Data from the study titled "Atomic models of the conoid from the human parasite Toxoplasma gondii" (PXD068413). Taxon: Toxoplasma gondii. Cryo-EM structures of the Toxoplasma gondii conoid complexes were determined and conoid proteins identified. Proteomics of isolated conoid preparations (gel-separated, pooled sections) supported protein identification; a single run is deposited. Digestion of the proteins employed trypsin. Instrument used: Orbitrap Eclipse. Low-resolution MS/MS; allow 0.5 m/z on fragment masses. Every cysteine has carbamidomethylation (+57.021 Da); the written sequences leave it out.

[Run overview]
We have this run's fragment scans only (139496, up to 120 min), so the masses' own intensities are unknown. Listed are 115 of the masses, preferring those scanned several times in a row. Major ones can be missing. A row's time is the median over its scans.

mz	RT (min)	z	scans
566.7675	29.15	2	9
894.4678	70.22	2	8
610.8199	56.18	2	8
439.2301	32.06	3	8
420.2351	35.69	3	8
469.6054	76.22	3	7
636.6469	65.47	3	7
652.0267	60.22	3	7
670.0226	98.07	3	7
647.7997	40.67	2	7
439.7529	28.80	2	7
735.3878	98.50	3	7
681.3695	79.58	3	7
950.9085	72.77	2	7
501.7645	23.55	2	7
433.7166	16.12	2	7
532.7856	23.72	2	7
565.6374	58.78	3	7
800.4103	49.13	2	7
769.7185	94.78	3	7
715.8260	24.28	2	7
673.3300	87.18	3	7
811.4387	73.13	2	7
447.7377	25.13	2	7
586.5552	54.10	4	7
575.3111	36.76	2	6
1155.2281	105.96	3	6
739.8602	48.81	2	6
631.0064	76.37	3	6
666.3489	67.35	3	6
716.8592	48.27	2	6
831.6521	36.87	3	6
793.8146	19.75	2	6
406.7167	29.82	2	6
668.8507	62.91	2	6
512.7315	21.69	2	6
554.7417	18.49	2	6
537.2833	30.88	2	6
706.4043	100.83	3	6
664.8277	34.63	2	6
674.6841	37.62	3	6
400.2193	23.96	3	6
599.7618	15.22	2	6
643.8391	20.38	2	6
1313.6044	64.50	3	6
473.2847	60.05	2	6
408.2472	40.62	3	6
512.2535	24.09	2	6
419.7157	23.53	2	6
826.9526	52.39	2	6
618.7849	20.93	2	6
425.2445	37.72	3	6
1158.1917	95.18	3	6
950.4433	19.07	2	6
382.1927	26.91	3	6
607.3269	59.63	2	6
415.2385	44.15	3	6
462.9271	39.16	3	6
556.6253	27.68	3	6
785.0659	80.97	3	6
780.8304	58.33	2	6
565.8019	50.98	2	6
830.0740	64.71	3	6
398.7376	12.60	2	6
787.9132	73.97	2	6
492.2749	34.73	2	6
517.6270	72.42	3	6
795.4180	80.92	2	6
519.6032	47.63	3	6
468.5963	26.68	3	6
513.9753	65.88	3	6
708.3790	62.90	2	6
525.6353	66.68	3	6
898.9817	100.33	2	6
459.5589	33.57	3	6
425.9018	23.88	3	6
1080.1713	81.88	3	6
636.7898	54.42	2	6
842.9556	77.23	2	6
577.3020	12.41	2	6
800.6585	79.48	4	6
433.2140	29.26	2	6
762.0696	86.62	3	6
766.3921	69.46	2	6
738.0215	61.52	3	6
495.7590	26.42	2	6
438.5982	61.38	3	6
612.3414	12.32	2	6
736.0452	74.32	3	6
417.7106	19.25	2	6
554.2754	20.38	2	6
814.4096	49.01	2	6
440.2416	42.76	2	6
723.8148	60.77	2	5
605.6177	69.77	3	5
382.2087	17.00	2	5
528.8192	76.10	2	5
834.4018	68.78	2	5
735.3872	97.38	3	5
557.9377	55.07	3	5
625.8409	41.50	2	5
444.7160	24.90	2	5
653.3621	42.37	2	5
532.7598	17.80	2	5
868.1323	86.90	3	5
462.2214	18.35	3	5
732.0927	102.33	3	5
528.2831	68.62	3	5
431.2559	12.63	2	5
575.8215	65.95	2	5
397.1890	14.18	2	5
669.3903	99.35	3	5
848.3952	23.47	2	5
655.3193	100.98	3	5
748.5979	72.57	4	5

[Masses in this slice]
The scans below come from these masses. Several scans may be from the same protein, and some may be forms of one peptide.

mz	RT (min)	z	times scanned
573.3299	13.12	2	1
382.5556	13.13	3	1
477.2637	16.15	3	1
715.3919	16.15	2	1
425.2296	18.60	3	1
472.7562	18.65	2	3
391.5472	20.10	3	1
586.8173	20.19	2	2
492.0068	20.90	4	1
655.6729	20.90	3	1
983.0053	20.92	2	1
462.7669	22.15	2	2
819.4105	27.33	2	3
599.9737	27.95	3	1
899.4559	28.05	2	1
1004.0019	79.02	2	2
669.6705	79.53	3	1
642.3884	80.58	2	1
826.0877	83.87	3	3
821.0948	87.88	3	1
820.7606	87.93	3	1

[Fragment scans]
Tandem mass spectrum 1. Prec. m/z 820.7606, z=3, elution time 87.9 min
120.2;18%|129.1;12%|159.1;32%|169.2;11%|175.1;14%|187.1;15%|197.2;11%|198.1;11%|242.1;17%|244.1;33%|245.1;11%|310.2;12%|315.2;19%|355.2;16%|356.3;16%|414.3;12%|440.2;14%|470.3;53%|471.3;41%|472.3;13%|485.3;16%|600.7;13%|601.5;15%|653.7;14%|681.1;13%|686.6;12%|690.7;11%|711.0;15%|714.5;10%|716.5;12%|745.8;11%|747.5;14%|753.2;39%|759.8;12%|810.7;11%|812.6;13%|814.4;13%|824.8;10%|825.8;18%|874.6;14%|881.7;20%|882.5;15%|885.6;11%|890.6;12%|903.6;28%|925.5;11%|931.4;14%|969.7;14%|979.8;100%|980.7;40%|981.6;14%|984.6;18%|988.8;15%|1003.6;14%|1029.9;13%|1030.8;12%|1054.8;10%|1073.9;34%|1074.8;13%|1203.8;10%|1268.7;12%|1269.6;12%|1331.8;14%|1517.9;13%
Identified fragments: 979.8 y18²⁺, 470.3 y4-H2O, 1073.9 y20²⁺ or y10, 159.1 a2, 903.6 y8, 881.7 y16²⁺, 315.2 b3, 984.6 y9-H2O, 485.3 b5-H2O, 187.1 b2, 931.4 y17²⁺, 653.7 y18³⁺, 1331.8 y12, 175.1 y1, 812.6 b8, 1517.9 y14, 759.8 y14²⁺, 885.6 y8-H2O, 925.5 b9-H2O, 169.2 b2-H2O, 824.8 y15²⁺
Peptide candidates:
1. SVQSTPVLMSVEEAVSAEKEAIR | 0.99
Protein: Formation of crista junctions protein 1 (TGME49_213670, S8F910)

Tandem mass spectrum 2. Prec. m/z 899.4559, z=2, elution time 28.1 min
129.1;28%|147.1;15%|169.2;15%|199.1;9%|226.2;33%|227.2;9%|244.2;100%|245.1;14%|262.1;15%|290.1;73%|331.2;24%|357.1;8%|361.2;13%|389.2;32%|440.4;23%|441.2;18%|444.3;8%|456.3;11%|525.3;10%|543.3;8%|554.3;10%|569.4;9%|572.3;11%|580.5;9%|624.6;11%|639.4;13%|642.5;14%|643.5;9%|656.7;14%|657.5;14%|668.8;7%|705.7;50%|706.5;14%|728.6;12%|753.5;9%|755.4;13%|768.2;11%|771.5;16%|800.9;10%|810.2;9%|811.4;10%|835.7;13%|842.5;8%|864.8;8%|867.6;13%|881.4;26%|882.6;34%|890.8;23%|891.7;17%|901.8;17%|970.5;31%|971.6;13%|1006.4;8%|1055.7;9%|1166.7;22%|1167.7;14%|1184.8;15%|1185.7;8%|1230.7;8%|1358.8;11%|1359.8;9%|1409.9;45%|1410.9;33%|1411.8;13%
Identified fragments: 244.2 y2, 290.1 b2, 705.7 y13²⁺, 1409.9 y13, 226.2 y2-H2O, 1410.9 y13+i, 389.2 b3, 129.1 y1-H2O, 440.4 y4, 1184.8 y11, 147.1 y1, 262.1 a2, 639.4 y6, 867.6 y8, 361.2 a3, 728.6 b13²⁺, 1358.8 b12, 1359.8 b12+i, 1055.7 y10, 1185.7 y11+i, 1230.7 b11
Peptide candidates:
1. CEVPKESTVEAQPVPK | 0.99
Protein: Formation of crista junctions protein 1 (TGME49_213670, S8F910)

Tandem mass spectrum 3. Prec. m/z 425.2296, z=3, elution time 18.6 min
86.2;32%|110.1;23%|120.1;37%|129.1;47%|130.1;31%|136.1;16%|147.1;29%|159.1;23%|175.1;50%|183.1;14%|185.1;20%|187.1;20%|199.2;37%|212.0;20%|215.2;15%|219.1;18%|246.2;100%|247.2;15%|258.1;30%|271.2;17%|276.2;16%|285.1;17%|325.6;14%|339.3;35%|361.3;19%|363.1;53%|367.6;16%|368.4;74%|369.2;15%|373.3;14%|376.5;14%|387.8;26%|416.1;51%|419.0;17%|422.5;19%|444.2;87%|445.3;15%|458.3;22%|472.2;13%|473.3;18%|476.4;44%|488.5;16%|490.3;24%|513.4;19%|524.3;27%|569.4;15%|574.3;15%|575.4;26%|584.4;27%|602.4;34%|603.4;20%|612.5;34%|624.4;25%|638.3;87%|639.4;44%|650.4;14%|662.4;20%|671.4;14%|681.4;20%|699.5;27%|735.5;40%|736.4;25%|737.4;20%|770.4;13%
Identified fragments: 444.2 b4, 363.1 y3, 416.1 y8²⁺, 129.1 y1-H2O, 476.4 y4, 612.5 b6, 86.2 imm. L/I, 258.1 b2, 147.1 y1, 524.3 b5-NH3, 699.5 b7, 575.4 y5, 458.3 y4-H2O, 662.4 y6, 271.2 b5²⁺, 276.2 y2, 367.6 y7²⁺, 445.3 b4+i, 373.3 b3
Peptide candidates:
1. TRDAPASVLSEK | 0.99
Protein: Formation of crista junctions protein 1 (TGME49_213670, S8F910)

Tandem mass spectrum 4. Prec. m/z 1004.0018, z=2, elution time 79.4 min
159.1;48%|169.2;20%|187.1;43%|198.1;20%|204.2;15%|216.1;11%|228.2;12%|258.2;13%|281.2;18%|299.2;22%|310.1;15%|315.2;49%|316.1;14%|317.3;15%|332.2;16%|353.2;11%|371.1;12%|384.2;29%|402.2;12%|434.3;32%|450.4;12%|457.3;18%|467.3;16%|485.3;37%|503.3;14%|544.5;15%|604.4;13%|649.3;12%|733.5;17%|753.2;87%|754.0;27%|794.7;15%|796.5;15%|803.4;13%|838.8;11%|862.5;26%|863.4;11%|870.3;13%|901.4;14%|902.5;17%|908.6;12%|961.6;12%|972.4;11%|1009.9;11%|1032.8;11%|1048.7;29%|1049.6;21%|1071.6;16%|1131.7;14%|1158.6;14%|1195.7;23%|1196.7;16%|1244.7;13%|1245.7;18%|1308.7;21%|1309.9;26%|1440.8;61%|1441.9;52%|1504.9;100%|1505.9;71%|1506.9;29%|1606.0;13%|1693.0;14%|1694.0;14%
Against scan 1, the neutral mass is about 453.27 Da lighter. Recurring here: scan 1's b2 and b3. Moved by the same mass, divided by the ion's charge: that scan's y18²⁺ to 753.2 (y14²⁺ here).
Identified fragments: 1504.9 y14, 753.2 y14²⁺, 1505.9 y14+i, 315.2 b3, 159.1 a2, 187.1 b2, 485.3 b5-H2O, 434.3 y4, 384.2 b4-H2O, 1048.7 y10, 862.5 y8, 1195.7 y11, 1049.6 y10+i, 1308.7 y12, 169.2 b2-H2O, 733.5 y7, 1196.7 y11+i, 503.3 b5, 1693.0 y16, 1694.0 y16+i, 803.4 y15²⁺, 604.4 y6, 1606.0 y15, 258.2 y2-H2O, 961.6 y9, 402.2 b4, 863.4 y8+i
Peptide candidates:
1. SVQSTPVLM[+15.9949]SVEEAVSAEK | 0.99
Protein: Formation of crista junctions protein 1 (TGME49_213670, S8F910)

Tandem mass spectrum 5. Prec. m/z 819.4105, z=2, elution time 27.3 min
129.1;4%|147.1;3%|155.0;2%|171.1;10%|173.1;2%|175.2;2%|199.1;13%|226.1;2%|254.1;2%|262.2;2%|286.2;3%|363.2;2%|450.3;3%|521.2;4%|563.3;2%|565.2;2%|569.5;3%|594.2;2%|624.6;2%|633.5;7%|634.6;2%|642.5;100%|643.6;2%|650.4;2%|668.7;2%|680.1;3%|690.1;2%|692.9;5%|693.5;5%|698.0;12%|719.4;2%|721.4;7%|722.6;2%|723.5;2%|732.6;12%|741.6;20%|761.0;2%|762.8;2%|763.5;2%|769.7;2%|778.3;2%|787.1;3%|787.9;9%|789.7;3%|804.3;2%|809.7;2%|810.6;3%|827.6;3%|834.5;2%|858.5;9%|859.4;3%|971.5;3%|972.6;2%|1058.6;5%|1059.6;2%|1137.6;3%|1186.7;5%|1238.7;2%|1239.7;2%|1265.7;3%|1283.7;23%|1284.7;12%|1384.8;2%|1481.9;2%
Identified fragments: 642.5 y13²⁺, 1283.7 y13, 741.6 y15²⁺, 1284.7 y13+i, 732.6 y15-H2O²⁺, 858.5 y8, 721.4 y7, 692.9 y14²⁺, 1186.7 y12, 1058.6 y10, 521.2 y5, 971.5 y9, 810.6 precursor-H2O²⁺, 147.1 y1, 450.3 y4, 859.4 y8+i, 1265.7 y13-H2O, 1481.9 y15, 722.6 y7+i, 1059.6 y10+i, 262.2 y2, 972.6 y9+i, 363.2 y3
Peptide candidates:
1. GVPTPGASLHAEASTDK | 0.99
Protein: Formation of crista junctions protein 1 (TGME49_213670, S8F910)

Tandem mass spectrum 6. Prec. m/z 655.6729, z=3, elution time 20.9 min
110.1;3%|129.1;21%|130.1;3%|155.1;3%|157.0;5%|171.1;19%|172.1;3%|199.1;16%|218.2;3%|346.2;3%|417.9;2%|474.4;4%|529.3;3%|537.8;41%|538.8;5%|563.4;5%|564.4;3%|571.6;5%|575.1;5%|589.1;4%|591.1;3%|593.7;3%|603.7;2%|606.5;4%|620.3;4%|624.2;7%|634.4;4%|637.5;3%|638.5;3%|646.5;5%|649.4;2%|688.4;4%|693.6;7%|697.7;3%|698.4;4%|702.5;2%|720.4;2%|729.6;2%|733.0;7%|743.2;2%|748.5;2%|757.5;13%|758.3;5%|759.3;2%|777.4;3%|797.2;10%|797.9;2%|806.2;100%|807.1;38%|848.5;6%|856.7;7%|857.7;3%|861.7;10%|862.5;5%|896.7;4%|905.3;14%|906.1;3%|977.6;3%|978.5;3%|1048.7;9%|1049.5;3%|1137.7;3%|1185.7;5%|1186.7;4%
Relative to scan 5, the neutral mass is about 327.19 Da heavier. Moved by the same mass: scan 5's y1 to 474.4 (y4 here), y4 to 777.4 (y7 here), y5 to 848.5 (y8 here), y7 to 1048.7 (y10 here), y8 to 1185.7 (y11 here).
Identified fragments: 806.2 y16²⁺, 537.8 y16³⁺, 129.1 a2 or y1-H2O, 905.3 y18²⁺, 757.5 y15²⁺, 797.2 y16-H2O²⁺, 1048.7 y10, 856.7 y17²⁺, 693.6 y13²⁺, 848.5 y8, 1185.7 y11, 157.0 b2, 474.4 y4, 1186.7 y11+i, 1049.5 y10+i, 977.6 y9, 777.4 y7, 110.1 imm. H, 346.2 y3, 218.2 y2, 649.4 b8-H2O
Peptide candidates:
1. GVPTPGASLHAEASTDKQAK | 0.99
Protein: Formation of crista junctions protein 1 (TGME49_213670, S8F910)

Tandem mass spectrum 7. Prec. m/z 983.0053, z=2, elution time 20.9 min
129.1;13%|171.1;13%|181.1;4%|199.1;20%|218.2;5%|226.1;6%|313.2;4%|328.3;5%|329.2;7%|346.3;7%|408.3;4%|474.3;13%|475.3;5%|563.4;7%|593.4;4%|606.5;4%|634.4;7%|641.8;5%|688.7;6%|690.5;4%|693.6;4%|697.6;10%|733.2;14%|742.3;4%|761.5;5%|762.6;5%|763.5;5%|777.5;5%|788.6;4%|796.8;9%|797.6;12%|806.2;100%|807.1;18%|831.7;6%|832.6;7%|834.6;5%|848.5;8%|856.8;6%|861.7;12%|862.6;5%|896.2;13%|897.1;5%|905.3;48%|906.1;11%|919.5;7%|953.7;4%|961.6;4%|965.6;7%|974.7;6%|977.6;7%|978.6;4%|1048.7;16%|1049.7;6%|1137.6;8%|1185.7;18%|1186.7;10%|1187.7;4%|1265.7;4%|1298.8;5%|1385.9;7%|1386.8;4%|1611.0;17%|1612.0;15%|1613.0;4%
The same neutral mass as scan 6, at another charge and at about the same time. Shared peaks include scan 6's y8, y9, y10, y11, y13²⁺, y16²⁺, y17²⁺ and y18²⁺.
Identified fragments: 806.2 y16²⁺, 905.3 y18²⁺, 1185.7 y11, 1611.0 y16, 1048.7 y10, 1612.0 y16+i, 129.1 a2 or y1-H2O, 896.2 y18-H2O²⁺, 474.3 y4, 1186.7 y11+i, 848.5 y8, 977.6 y9, 329.2 y3-NH3, 346.3 y3, 1385.9 y13, 1049.7 y10+i, 856.8 y17²⁺, 226.1 a3, 777.5 y7, 1298.8 y12, 475.3 y4+i, 218.2 y2, 328.3 y3-H2O, 690.5 y6, 1386.8 y13+i, 978.6 y9+i, 693.6 y13²⁺, 593.4 y11²⁺
Peptide candidates:
1. GVPTPGASLHAEASTDKQAK | 0.99
Protein: Formation of crista junctions protein 1 (TGME49_213670, S8F910)

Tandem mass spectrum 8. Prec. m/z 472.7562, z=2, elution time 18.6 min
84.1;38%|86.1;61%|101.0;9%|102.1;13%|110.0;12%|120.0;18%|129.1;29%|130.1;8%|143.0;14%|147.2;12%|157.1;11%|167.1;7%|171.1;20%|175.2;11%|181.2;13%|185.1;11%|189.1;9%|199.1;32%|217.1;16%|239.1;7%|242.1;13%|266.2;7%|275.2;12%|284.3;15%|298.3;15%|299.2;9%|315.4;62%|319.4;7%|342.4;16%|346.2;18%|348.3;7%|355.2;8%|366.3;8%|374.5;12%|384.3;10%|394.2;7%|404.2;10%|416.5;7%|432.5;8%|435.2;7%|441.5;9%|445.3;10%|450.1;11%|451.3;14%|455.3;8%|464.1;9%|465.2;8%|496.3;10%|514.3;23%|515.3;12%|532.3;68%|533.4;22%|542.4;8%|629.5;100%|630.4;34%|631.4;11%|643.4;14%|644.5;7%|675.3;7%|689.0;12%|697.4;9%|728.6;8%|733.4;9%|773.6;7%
Identified fragments: 629.5 y7, 532.3 y6, 315.4 y7²⁺, 630.4 y7+i, 199.1 b2-H2O, 129.1 y1-H2O, 533.4 y6+i, 346.2 y4, 217.1 b2, 298.3 b3-H2O, 102.1 a1, 147.2 y1, 275.2 y3, 445.3 y5, 189.1 a2, 464.1 precursor-H2O²⁺, 728.6 y8
Peptide candidates:
1. ESVPSVAGAK | 0.99
Protein: Formation of crista junctions protein 1 (TGME49_213670, S8F910)

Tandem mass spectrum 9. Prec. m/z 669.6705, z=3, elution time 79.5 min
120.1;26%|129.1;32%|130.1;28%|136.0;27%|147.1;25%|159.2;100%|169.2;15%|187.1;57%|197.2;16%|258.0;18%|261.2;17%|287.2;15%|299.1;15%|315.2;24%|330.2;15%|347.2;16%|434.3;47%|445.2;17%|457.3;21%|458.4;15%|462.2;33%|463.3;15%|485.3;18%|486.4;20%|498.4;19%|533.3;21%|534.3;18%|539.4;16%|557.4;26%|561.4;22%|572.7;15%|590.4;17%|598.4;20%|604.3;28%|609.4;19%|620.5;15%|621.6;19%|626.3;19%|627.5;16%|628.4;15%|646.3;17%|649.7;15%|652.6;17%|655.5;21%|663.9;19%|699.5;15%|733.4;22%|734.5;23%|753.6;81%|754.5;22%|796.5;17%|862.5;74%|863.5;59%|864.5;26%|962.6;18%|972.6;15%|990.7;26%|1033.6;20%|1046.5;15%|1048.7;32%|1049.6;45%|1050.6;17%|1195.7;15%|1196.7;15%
Same neutral mass as scan 4, at another charge and at about the same time. Recurring here: scan 4's b2, b3, y4, y6, y7, y8 and y10.
Identified fragments: 159.2 a2, 862.5 y8, 187.1 b2, 434.3 y4, 129.1 y1-H2O, 1048.7 y10, 604.3 y6, 147.1 y1, 315.2 b3, 733.4 y7, 533.3 y5, 598.4 y11²⁺, 663.9 precursor-H2O³⁺, 485.3 b5-H2O, 347.2 y3, 1046.5 b10, 330.2 y3-NH3, 699.5 b7, 287.2 a3
Peptide candidates:
1. SVQSTPVLM[+15.9949]SVEEAVSAEK | 0.99
Protein: Formation of crista junctions protein 1 (TGME49_213670, S8F910)

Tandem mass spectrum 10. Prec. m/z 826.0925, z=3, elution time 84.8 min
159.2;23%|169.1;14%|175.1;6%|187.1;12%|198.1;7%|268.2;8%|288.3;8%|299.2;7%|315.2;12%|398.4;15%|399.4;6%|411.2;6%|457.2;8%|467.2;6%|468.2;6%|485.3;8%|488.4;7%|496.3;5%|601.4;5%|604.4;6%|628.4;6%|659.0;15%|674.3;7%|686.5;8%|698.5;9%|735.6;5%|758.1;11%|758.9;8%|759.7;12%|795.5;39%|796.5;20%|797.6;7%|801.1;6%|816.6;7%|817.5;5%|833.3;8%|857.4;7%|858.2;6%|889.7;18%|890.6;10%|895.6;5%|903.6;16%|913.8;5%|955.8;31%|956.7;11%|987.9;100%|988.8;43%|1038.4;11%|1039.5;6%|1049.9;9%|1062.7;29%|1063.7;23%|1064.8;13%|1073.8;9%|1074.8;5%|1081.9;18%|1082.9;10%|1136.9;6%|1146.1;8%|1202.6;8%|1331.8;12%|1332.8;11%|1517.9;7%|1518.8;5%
Compared with scan 1, this peptide measures about 16.00 Da heavier. Recurring here: scan 1's b2, b3, y1, y8, y12, y14 and y14²⁺. Moved by the same mass, divided by the ion's charge: scan 1's y15²⁺ to 833.3, y16²⁺ to 889.7, y18²⁺ to 987.9, y18³⁺ to 659.0.
Identified fragments: 987.9 y18²⁺, 795.5 b8-NH3, 159.2 a2, 796.5 b8-NH3+i, 1081.9 y20²⁺, 889.7 y16²⁺, 903.6 y8, 659.0 y18³⁺, 169.1 b2-H2O, 187.1 b2, 759.7 y14²⁺, 1331.8 y12, 315.2 b3, 1038.4 y19²⁺, 1332.8 y12+i, 1073.8 y10, 288.3 y2, 833.3 y15²⁺, 485.3 b5-H2O, 1202.6 y11, 488.4 y4, 857.4 b17-H2O²⁺, 1517.9 y14, 816.6 y7, 175.1 y1, 1518.8 y14+i, 1074.8 y10+i
Peptide candidates:
1. SVQSTPVLM[+15.9949]SVEEAVSAEKEAIR | 0.99
Protein: Formation of crista junctions protein 1 (TGME49_213670, S8F910)

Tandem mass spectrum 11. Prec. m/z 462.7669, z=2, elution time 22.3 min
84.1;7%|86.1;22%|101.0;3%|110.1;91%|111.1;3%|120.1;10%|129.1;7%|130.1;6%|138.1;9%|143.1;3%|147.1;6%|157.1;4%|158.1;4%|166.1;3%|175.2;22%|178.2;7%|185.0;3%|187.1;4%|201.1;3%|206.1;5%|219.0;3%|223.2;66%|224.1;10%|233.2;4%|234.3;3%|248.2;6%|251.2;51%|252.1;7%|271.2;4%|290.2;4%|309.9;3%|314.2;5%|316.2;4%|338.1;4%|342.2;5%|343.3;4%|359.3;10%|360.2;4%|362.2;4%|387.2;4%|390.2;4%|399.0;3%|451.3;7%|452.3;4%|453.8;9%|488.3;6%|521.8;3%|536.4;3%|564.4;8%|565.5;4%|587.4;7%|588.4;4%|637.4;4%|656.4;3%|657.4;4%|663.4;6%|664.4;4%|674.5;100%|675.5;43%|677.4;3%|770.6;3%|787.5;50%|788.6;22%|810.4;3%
Identified fragments: 674.5 y6, 223.2 a2, 251.2 b2, 787.5 y7, 675.5 y6+i, 788.6 y7+i, 175.2 y1, 86.1 imm. L/I, 359.3 y3, 453.8 precursor-H2O²⁺, 587.4 y5, 488.3 y4, 342.2 y3-NH3, 157.1 y1-H2O, 637.4 b6, 657.4 y6-NH3, 233.2 b2-H2O, 271.2 y2-NH3, 656.4 y6-H2O
Peptide candidates:
1. HLSVEALR | 0.99
Protein: Formation of crista junctions protein 1 (TGME49_213670, S8F910)

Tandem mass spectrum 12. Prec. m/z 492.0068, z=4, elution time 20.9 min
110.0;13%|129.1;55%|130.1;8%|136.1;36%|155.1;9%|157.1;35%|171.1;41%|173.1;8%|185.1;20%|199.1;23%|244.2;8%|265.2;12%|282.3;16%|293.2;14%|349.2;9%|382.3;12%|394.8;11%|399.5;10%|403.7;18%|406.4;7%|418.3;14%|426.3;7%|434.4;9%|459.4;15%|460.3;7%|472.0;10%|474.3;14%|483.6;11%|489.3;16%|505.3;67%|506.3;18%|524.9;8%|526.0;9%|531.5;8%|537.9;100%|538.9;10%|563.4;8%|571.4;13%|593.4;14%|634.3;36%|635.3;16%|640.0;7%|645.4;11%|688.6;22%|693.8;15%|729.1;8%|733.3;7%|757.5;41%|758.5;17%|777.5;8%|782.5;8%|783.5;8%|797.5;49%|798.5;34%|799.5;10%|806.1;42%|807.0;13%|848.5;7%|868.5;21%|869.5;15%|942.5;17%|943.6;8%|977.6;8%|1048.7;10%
Same neutral mass as scan 6, in a different charge state and at about the same time. Recurring here: scan 6's y7, y8, y9, y10, y13²⁺, y15²⁺, y16²⁺ and y16³⁺.
Identified fragments: 537.9 y16³⁺, 505.3 y15³⁺, 129.1 a2 or y1-H2O, 806.1 y16²⁺, 757.5 y15²⁺, 157.1 b2, 489.3 y9²⁺, 459.4 b10²⁺, 693.8 y13²⁺, 474.3 y4, 593.4 y11²⁺, 110.0 imm. H, 571.4 y5-H2O or y17³⁺, 1048.7 y10, 977.6 y9, 524.9 y10²⁺, 777.5 y7, 729.1 y14²⁺, 848.5 y8
Peptide candidates:
1. GVPTPGASLHAEASTDKQAK | 0.99
Protein: Formation of crista junctions protein 1 (TGME49_213670, S8F910)

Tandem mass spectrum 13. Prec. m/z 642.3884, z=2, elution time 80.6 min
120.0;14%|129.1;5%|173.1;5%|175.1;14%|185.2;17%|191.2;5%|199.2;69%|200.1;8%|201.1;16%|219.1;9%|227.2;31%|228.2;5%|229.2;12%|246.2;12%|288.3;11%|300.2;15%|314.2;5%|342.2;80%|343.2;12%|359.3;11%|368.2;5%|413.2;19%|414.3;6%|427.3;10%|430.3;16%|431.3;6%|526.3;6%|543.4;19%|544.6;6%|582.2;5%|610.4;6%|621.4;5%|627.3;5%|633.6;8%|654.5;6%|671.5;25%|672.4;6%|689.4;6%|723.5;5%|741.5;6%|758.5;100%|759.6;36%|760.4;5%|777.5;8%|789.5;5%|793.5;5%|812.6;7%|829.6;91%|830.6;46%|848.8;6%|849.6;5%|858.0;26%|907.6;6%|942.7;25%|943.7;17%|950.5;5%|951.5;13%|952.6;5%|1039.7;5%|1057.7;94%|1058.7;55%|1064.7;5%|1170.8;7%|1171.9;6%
Identified fragments: 758.5 y7, 1057.7 y10, 829.6 y8, 342.2 b3, 199.2 a2, 1058.7 y10+i, 830.6 y8+i, 759.6 y7+i, 227.2 b2, 942.7 y9, 671.5 y6, 413.2 y4-NH3, 543.4 y5, 943.7 y9+i, 430.3 y4, 175.1 y1, 246.2 y2, 229.2 y2-NH3, 359.3 y3, 427.3 a4, 633.6 precursor-H2O²⁺, 1170.8 y11, 812.6 y8-NH3, 654.5 y6-NH3, 431.3 y4+i, 544.6 y5+i, 672.4 y6+i, 414.3 y4-NH3+i, 907.6 b9-H2O, 1039.7 y10-H2O, 723.5 b7-H2O, 314.2 a3
Peptide candidates:
1. LLDLASQLAIAR | 0.99
Protein: Formation of crista junctions protein 1 (TGME49_213670, S8F910)

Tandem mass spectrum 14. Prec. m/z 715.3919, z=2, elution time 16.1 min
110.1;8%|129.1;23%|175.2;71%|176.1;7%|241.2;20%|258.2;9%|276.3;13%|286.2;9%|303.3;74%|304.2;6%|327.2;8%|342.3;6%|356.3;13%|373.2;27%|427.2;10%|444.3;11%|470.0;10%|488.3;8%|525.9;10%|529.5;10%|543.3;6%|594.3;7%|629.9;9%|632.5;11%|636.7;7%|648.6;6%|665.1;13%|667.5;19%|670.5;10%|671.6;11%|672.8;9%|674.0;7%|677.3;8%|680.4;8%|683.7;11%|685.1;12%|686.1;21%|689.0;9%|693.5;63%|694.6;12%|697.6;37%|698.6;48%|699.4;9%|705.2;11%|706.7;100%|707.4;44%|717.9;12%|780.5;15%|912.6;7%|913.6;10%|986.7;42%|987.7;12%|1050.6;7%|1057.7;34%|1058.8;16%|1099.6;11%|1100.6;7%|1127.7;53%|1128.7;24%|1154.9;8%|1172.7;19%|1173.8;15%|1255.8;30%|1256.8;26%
Relative to scan 3, this peptide measures about 156.10 Da heavier. Recurring here: scan 3's b2, b3 and b4. Moved by the same mass: scan 3's y1 to 303.3 (y2 here), y4 to 632.5 (y5 here).
Identified fragments: 706.7 precursor-H2O²⁺, 303.3 y2, 175.2 y1, 1127.7 b11, 986.7 y9, 1057.7 y10, 1255.8 b12, 373.2 b3, 1256.8 b12+i, 1128.7 b11+i, 241.2 b2-NH3, 1172.7 y11, 1058.8 y10+i, 1173.8 y11+i, 780.5 b8-H2O, 356.3 b3-NH3, 665.1 y12²⁺, 987.7 y9+i, 632.5 y5, 1099.6 a11, 444.3 b4, 427.2 b4-NH3, 529.5 y10²⁺, 286.2 y2-NH3, 258.2 b2, 594.3 b6-H2O
Peptide candidates:
1. TRDAPASVLSEKR | 0.99
Protein: Formation of crista junctions protein 1 (TGME49_213670, S8F910)

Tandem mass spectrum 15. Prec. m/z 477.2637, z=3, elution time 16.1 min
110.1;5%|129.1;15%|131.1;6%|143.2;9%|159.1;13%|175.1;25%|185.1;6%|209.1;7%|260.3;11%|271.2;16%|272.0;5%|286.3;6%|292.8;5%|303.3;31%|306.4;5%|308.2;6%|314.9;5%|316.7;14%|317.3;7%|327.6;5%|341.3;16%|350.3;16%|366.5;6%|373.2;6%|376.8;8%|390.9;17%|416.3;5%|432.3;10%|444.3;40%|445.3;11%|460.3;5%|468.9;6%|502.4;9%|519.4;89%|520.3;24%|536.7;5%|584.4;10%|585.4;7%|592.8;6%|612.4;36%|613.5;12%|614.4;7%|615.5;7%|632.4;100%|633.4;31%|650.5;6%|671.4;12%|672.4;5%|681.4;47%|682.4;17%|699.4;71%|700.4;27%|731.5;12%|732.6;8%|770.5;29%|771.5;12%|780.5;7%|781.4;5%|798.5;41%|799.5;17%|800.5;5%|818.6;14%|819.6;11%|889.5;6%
The same neutral mass as scan 14, in a different charge state and at about the same time. The peaks in common include that scan's b3, b4, y1, y2 and y5.
Identified fragments: 632.4 y5, 519.4 y4, 699.4 b7, 681.4 b7-H2O, 798.5 b8, 444.3 b4, 612.4 b6, 303.3 y2, 633.4 y5+i, 700.4 b7+i, 175.1 y1, 520.3 y4+i, 682.4 b7-H2O+i, 799.5 b8+i, 390.9 b8-H2O²⁺, 341.3 b7-H2O²⁺, 271.2 b5²⁺, 350.3 b7²⁺, 316.7 y5²⁺, 818.6 y7, 731.5 y6, 613.5 b6+i, 260.3 y4²⁺, 432.3 y3, 502.4 y4-NH3, 780.5 b8-H2O, 889.5 y8, 366.5 y6²⁺, 286.3 y2-NH3, 373.2 b3, 416.3 a4
Peptide candidates:
1. TRDAPASVLSEKR | 0.99
Protein: Formation of crista junctions protein 1 (TGME49_213670, S8F910)

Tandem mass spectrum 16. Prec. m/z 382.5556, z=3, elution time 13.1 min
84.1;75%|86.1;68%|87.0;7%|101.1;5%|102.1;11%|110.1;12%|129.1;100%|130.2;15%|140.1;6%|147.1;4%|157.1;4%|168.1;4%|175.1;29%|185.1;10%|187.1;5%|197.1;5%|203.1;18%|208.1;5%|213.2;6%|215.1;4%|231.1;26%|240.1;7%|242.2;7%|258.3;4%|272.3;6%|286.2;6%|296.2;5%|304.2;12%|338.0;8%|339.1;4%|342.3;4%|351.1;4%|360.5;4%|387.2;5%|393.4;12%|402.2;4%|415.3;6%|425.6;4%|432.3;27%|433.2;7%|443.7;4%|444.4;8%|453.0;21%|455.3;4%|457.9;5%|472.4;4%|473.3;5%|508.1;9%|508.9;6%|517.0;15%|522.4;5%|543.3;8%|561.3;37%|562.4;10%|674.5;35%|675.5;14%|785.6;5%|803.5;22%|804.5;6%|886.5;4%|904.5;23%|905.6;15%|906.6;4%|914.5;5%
Identified fragments: 86.1 imm. L/I, 561.3 y4, 674.5 y5, 175.1 y1, 432.3 y3, 904.5 y7, 803.5 y6, 453.0 y7²⁺, 517.0 y8²⁺, 905.6 y7+i, 675.5 y5+i, 304.2 y2, 393.4 y6-H2O²⁺, 562.4 y4+i, 508.1 y8-H2O²⁺, 543.3 y4-H2O, 338.0 y5²⁺, 433.2 y3+i, 242.2 b2, 415.3 y3-NH3, 286.2 y2-H2O, 804.5 y6+i, 455.3 b4-NH3, 886.5 y7-H2O, 402.2 y6²⁺, 472.4 b4, 157.1 y1-H2O
Peptide candidates:
1. LKTEIEKER | 0.99
Protein: Formation of crista junctions protein 1 (TGME49_213670, S8F910)

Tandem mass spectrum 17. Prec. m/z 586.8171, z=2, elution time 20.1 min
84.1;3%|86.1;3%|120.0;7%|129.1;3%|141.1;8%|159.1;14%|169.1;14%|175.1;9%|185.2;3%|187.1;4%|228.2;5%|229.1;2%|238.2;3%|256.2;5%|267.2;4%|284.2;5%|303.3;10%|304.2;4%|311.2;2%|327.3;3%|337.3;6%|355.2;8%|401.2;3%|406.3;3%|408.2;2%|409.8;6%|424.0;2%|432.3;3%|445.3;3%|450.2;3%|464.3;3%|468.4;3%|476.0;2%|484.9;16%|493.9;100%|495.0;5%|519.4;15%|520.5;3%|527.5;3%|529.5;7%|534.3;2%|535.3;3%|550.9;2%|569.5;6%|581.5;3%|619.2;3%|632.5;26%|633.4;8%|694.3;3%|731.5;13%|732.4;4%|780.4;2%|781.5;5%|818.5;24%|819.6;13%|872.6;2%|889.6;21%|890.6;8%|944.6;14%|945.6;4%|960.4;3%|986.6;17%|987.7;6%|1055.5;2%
Relative to scan 14, the neutral mass is about 257.15 Da lighter. Recurring here: scan 14's y1, y2, y5, y9 and y10²⁺. Moved by the same mass: that scan's b4 to 187.1 (b2 here).
Identified fragments: 493.9 y9²⁺, 632.5 y5, 818.5 y7, 889.6 y8, 986.6 y9, 484.9 y9-H2O²⁺, 519.4 y4, 159.1 a2, 169.1 b2-H2O, 731.5 y6, 819.6 y7+i, 303.3 y2, 175.1 y1, 633.4 y5+i, 355.2 b4, 890.6 y8+i, 529.5 y10²⁺, 337.3 b4-H2O, 987.7 y9+i, 409.8 y7²⁺, 284.2 b3, 256.2 a3, 732.4 y6+i, 187.1 b2, 445.3 y8²⁺, 327.3 a4, 520.5 y4+i, 432.3 y3, 872.6 y8-NH3
Peptide candidates:
1. DAPASVLSEKR | 0.99
Protein: Formation of crista junctions protein 1 (TGME49_213670, S8F910)

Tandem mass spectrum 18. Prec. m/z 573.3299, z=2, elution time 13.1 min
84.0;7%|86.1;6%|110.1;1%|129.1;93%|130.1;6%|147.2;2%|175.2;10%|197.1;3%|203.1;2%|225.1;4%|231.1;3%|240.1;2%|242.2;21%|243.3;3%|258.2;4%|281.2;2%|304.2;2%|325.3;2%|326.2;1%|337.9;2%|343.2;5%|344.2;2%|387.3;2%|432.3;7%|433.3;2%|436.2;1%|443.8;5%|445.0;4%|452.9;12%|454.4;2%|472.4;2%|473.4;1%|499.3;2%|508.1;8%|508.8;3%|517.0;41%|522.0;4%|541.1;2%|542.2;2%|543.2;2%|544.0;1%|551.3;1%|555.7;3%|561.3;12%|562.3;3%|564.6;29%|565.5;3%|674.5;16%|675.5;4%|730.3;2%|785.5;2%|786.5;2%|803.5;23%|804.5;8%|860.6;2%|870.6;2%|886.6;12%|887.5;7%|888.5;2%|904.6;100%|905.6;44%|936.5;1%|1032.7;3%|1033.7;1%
The same neutral mass as scan 16, at another charge and at about the same time. Recurring here: that scan's y2, y3, y4, y5, y6, y7, y7²⁺ and y8²⁺.
Identified fragments: 904.6 y7, 905.6 y7+i, 517.0 y8²⁺, 564.6 precursor-H2O²⁺, 803.5 y6, 242.2 b2, 674.5 y5, 886.6 y7-H2O, 561.3 y4, 452.9 y7²⁺, 175.2 y1, 508.1 y8-H2O²⁺, 804.5 y6+i, 432.3 y3, 343.2 b3, 675.5 y5+i, 225.1 b2-NH3, 1032.7 y8, 562.3 y4+i, 472.4 b4, 304.2 y2, 281.2 y4²⁺, 433.3 y3+i, 1033.7 y8+i
Peptide candidates:
1. LKTEIEKER | 0.99
Protein: Formation of crista junctions protein 1 (TGME49_213670, S8F910)

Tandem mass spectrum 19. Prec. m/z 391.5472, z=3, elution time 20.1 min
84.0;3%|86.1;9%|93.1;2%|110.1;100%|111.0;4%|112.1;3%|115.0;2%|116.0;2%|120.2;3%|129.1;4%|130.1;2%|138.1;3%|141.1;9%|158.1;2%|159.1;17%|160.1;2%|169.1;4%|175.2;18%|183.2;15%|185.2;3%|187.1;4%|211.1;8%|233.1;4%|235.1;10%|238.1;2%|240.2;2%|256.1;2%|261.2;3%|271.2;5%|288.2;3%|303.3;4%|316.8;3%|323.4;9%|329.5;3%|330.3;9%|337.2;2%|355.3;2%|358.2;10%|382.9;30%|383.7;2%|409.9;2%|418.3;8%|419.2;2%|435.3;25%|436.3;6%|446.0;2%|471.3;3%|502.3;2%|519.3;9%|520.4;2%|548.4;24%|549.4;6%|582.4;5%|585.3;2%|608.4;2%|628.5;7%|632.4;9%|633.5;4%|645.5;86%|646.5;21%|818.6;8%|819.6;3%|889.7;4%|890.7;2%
Same neutral mass as scan 17, in a different charge state and at about the same time. Shared peaks include scan 17's b2, b4, y1, y2, y4, y5, y7 and y8.
Identified fragments: 175.2 y1, 159.1 a2, 86.1 imm. L/I, 632.4 y5, 519.3 y4, 818.6 y7, 271.2 b6²⁺, 303.3 y2, 889.7 y8, 169.1 b2-H2O, 187.1 b2, 633.5 y5+i, 316.8 y5²⁺, 819.6 y7+i, 158.1 y1-NH3, 890.7 y8+i, 355.3 b4, 337.2 b4-H2O, 520.4 y4+i
Peptide candidates:
1. DAPASVLSEKR | 0.90
Protein: Formation of crista junctions protein 1 (TGME49_213670, S8F910)

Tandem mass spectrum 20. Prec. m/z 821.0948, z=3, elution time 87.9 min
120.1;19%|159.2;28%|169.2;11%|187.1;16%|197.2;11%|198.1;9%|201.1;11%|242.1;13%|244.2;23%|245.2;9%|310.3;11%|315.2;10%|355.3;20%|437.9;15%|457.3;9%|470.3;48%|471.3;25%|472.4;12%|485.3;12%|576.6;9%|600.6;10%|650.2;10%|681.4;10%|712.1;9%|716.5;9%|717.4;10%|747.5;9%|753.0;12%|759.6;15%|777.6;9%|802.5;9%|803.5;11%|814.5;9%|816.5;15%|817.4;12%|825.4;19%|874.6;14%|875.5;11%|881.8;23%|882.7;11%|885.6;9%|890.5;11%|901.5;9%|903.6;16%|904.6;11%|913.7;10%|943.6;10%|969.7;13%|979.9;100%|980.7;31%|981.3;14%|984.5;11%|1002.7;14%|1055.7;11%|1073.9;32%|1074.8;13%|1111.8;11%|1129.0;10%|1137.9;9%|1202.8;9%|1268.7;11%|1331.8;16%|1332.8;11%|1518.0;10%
Identified fragments: 979.9 y18²⁺, 470.3 y4-H2O, 1073.9 y20²⁺, 159.2 a2, 881.8 y16²⁺, 825.4 y15²⁺, 903.6 y8, 187.1 b2, 1331.8 y12, 759.6 y14²⁺, 816.5 y7, 1002.7 y9, 485.3 b5-H2O, 169.2 b2-H2O, 904.6 y8+i, 1055.7 y10-H2O, 1332.8 y12+i, 1518.0 y14, 315.2 b3, 943.6 b9, 1137.9 y21²⁺, 1202.8 y11, 885.6 y8-H2O
Peptide candidates:
1. SVQSTPVLMSVEEAVSAEKEAIR selected as M+1 | 0.99
Protein: Formation of crista junctions protein 1 (TGME49_213670, S8F910)

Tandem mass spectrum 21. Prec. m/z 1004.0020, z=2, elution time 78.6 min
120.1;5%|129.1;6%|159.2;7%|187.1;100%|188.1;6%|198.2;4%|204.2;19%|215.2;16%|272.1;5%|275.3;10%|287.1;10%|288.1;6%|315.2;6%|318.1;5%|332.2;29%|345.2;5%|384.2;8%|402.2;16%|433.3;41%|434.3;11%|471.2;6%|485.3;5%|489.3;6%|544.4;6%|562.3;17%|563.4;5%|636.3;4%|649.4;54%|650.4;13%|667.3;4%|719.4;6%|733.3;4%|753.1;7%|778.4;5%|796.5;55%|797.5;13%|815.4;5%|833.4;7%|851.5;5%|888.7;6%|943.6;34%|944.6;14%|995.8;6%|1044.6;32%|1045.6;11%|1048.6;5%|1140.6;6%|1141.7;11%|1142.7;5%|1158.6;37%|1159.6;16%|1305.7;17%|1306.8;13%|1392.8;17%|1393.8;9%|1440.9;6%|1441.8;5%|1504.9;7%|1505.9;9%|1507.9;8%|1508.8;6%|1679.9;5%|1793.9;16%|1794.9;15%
The same neutral mass as scan 9, at another charge. Shared peaks include scan 9's b2, b3, y7 and y10.
Identified fragments: 187.1 b2, 402.2 b4, 287.1 a3, 384.2 b4-H2O, 159.2 a2, 753.1 y14²⁺, 1504.9 y14, 315.2 b3, 129.1 y1-H2O, 485.3 b5-H2O, 1048.6 y10, 733.3 y7
Peptide candidates:
1. SVQSTPVLM[+15.9949]SVEEAVSAEK | 0.90
Protein: Formation of crista junctions protein 1 (TGME49_213670, S8F910)

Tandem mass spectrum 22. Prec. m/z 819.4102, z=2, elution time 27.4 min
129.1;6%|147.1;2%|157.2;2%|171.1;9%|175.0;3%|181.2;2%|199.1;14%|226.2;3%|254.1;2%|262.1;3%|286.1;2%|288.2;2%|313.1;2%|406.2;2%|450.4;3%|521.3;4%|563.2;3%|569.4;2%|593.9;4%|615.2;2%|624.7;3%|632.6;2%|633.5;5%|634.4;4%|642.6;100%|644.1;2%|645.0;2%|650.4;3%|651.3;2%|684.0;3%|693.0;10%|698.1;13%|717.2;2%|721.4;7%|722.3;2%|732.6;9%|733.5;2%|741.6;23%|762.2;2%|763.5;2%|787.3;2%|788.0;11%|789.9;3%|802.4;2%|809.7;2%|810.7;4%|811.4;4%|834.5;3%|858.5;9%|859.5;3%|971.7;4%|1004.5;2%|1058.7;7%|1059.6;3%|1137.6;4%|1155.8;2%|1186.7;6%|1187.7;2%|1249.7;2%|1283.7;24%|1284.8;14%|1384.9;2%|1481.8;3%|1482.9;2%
Same precursor as scan 5 and at about the same time. The peaks in common include scan 5's y8, y10, y12, y13, y13²⁺, y14²⁺, y15 and y15²⁺.
Identified fragments: 642.6 y13²⁺, 1283.7 y13, 741.6 y15²⁺, 1284.8 y13+i, 693.0 y14²⁺, 732.6 y15-H2O²⁺, 858.5 y8, 1058.7 y10, 721.4 y7, 1186.7 y12, 593.9 y12²⁺, 810.7 precursor-H2O²⁺, 521.3 y5, 450.4 y4, 1059.6 y10+i, 684.0 y14-H2O²⁺, 650.4 y6, 859.5 y8+i, 1481.8 y15, 262.1 y2, 226.2 a3, 147.1 y1, 254.1 b3, 763.5 b9-NH3, 1482.9 y15+i, 1187.7 y12+i, 722.3 y7+i, 157.2 b2
Peptide candidates:
1. GVPTPGASLHAEASTDK | 0.99
Protein: Formation of crista junctions protein 1 (TGME49_213670, S8F910)

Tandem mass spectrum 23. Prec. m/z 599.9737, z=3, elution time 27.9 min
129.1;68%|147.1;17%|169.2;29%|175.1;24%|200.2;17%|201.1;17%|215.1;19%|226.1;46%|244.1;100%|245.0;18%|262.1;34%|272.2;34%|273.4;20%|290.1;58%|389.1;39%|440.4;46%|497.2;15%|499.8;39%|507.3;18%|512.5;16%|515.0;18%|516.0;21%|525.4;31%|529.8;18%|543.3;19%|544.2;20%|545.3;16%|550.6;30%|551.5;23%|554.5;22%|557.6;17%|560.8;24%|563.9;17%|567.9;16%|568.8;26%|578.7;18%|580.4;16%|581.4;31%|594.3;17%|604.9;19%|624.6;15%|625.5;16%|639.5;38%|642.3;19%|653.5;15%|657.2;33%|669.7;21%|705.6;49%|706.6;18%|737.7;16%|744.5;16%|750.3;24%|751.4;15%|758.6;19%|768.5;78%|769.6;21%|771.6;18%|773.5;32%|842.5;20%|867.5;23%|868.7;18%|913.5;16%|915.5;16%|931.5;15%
Same neutral mass as scan 2, in a different charge state and at about the same time. Recurring here: scan 2's b2, b3, y1, y2, y4, y6, y8 and y13²⁺.
Identified fragments: 244.1 y2, 768.5 y7, 129.1 y1-H2O, 290.1 b2, 705.6 y13²⁺, 226.1 y2-H2O, 440.4 y4, 389.1 b3, 639.5 y6, 262.1 a2, 657.2 y12²⁺, 867.5 y8, 769.6 y7+i, 516.0 b9²⁺, 147.1 y1, 594.3 precursor-H2O³⁺, 913.5 b8-H2O, 580.4 b10²⁺, 931.5 b8
Peptide candidates:
1. CEVPKESTVEAQPVPK | 0.99
Protein: Formation of crista junctions protein 1 (TGME49_213670, S8F910)

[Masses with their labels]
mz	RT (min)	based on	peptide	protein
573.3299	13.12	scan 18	LKTEIEKER	Formation of crista junctions protein 1 (S8F910)
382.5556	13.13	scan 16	LKTEIEKER	Formation of crista junctions protein 1 (S8F910)
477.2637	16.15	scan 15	TRDAPASVLSEKR	Formation of crista junctions protein 1 (S8F910)
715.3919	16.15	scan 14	TRDAPASVLSEKR	Formation of crista junctions protein 1 (S8F910)
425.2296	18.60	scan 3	TRDAPASVLSEK	Formation of crista junctions protein 1 (S8F910)
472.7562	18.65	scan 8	ESVPSVAGAK	Formation of crista junctions protein 1 (S8F910)
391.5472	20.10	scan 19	DAPASVLSEKR	Formation of crista junctions protein 1 (S8F910)
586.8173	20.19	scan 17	DAPASVLSEKR	Formation of crista junctions protein 1 (S8F910)
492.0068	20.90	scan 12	GVPTPGASLHAEASTDKQAK	Formation of crista junctions protein 1 (S8F910)
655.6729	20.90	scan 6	GVPTPGASLHAEASTDKQAK	Formation of crista junctions protein 1 (S8F910)
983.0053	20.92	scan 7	GVPTPGASLHAEASTDKQAK	Formation of crista junctions protein 1 (S8F910)
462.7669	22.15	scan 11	HLSVEALR	Formation of crista junctions protein 1 (S8F910)
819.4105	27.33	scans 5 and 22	GVPTPGASLHAEASTDK	Formation of crista junctions protein 1 (S8F910)
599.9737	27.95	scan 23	CEVPKESTVEAQPVPK	Formation of crista junctions protein 1 (S8F910)
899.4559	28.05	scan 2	CEVPKESTVEAQPVPK	Formation of crista junctions protein 1 (S8F910)
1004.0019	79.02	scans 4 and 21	SVQSTPVLM[+15.9949]SVEEAVSAEK	Formation of crista junctions protein 1 (S8F910)
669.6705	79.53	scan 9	SVQSTPVLM[+15.9949]SVEEAVSAEK	Formation of crista junctions protein 1 (S8F910)
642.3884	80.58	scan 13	LLDLASQLAIAR	Formation of crista junctions protein 1 (S8F910)
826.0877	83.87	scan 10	SVQSTPVLM[+15.9949]SVEEAVSAEKEAIR	Formation of crista junctions protein 1 (S8F910)
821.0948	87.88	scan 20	SVQSTPVLMSVEEAVSAEKEAIR selected as M+1	Formation of crista junctions protein 1 (S8F910)
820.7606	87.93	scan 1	SVQSTPVLMSVEEAVSAEKEAIR	Formation of crista junctions protein 1 (S8F910)

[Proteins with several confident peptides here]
- Scans 1, 2, 3, 4, 5, 6, 7, 8, 9, 10, 11, 12, 13, 14, 15, 16, 17, 18, 19, 20, 21, 22 and 23: 12 peptides of Formation of crista junctions protein 1 (TGME49_213670, S8F910). These scans cover residues 151-170, 289-311, 374-389, 402-432, 435-446 and 472-480 of its 790 residues.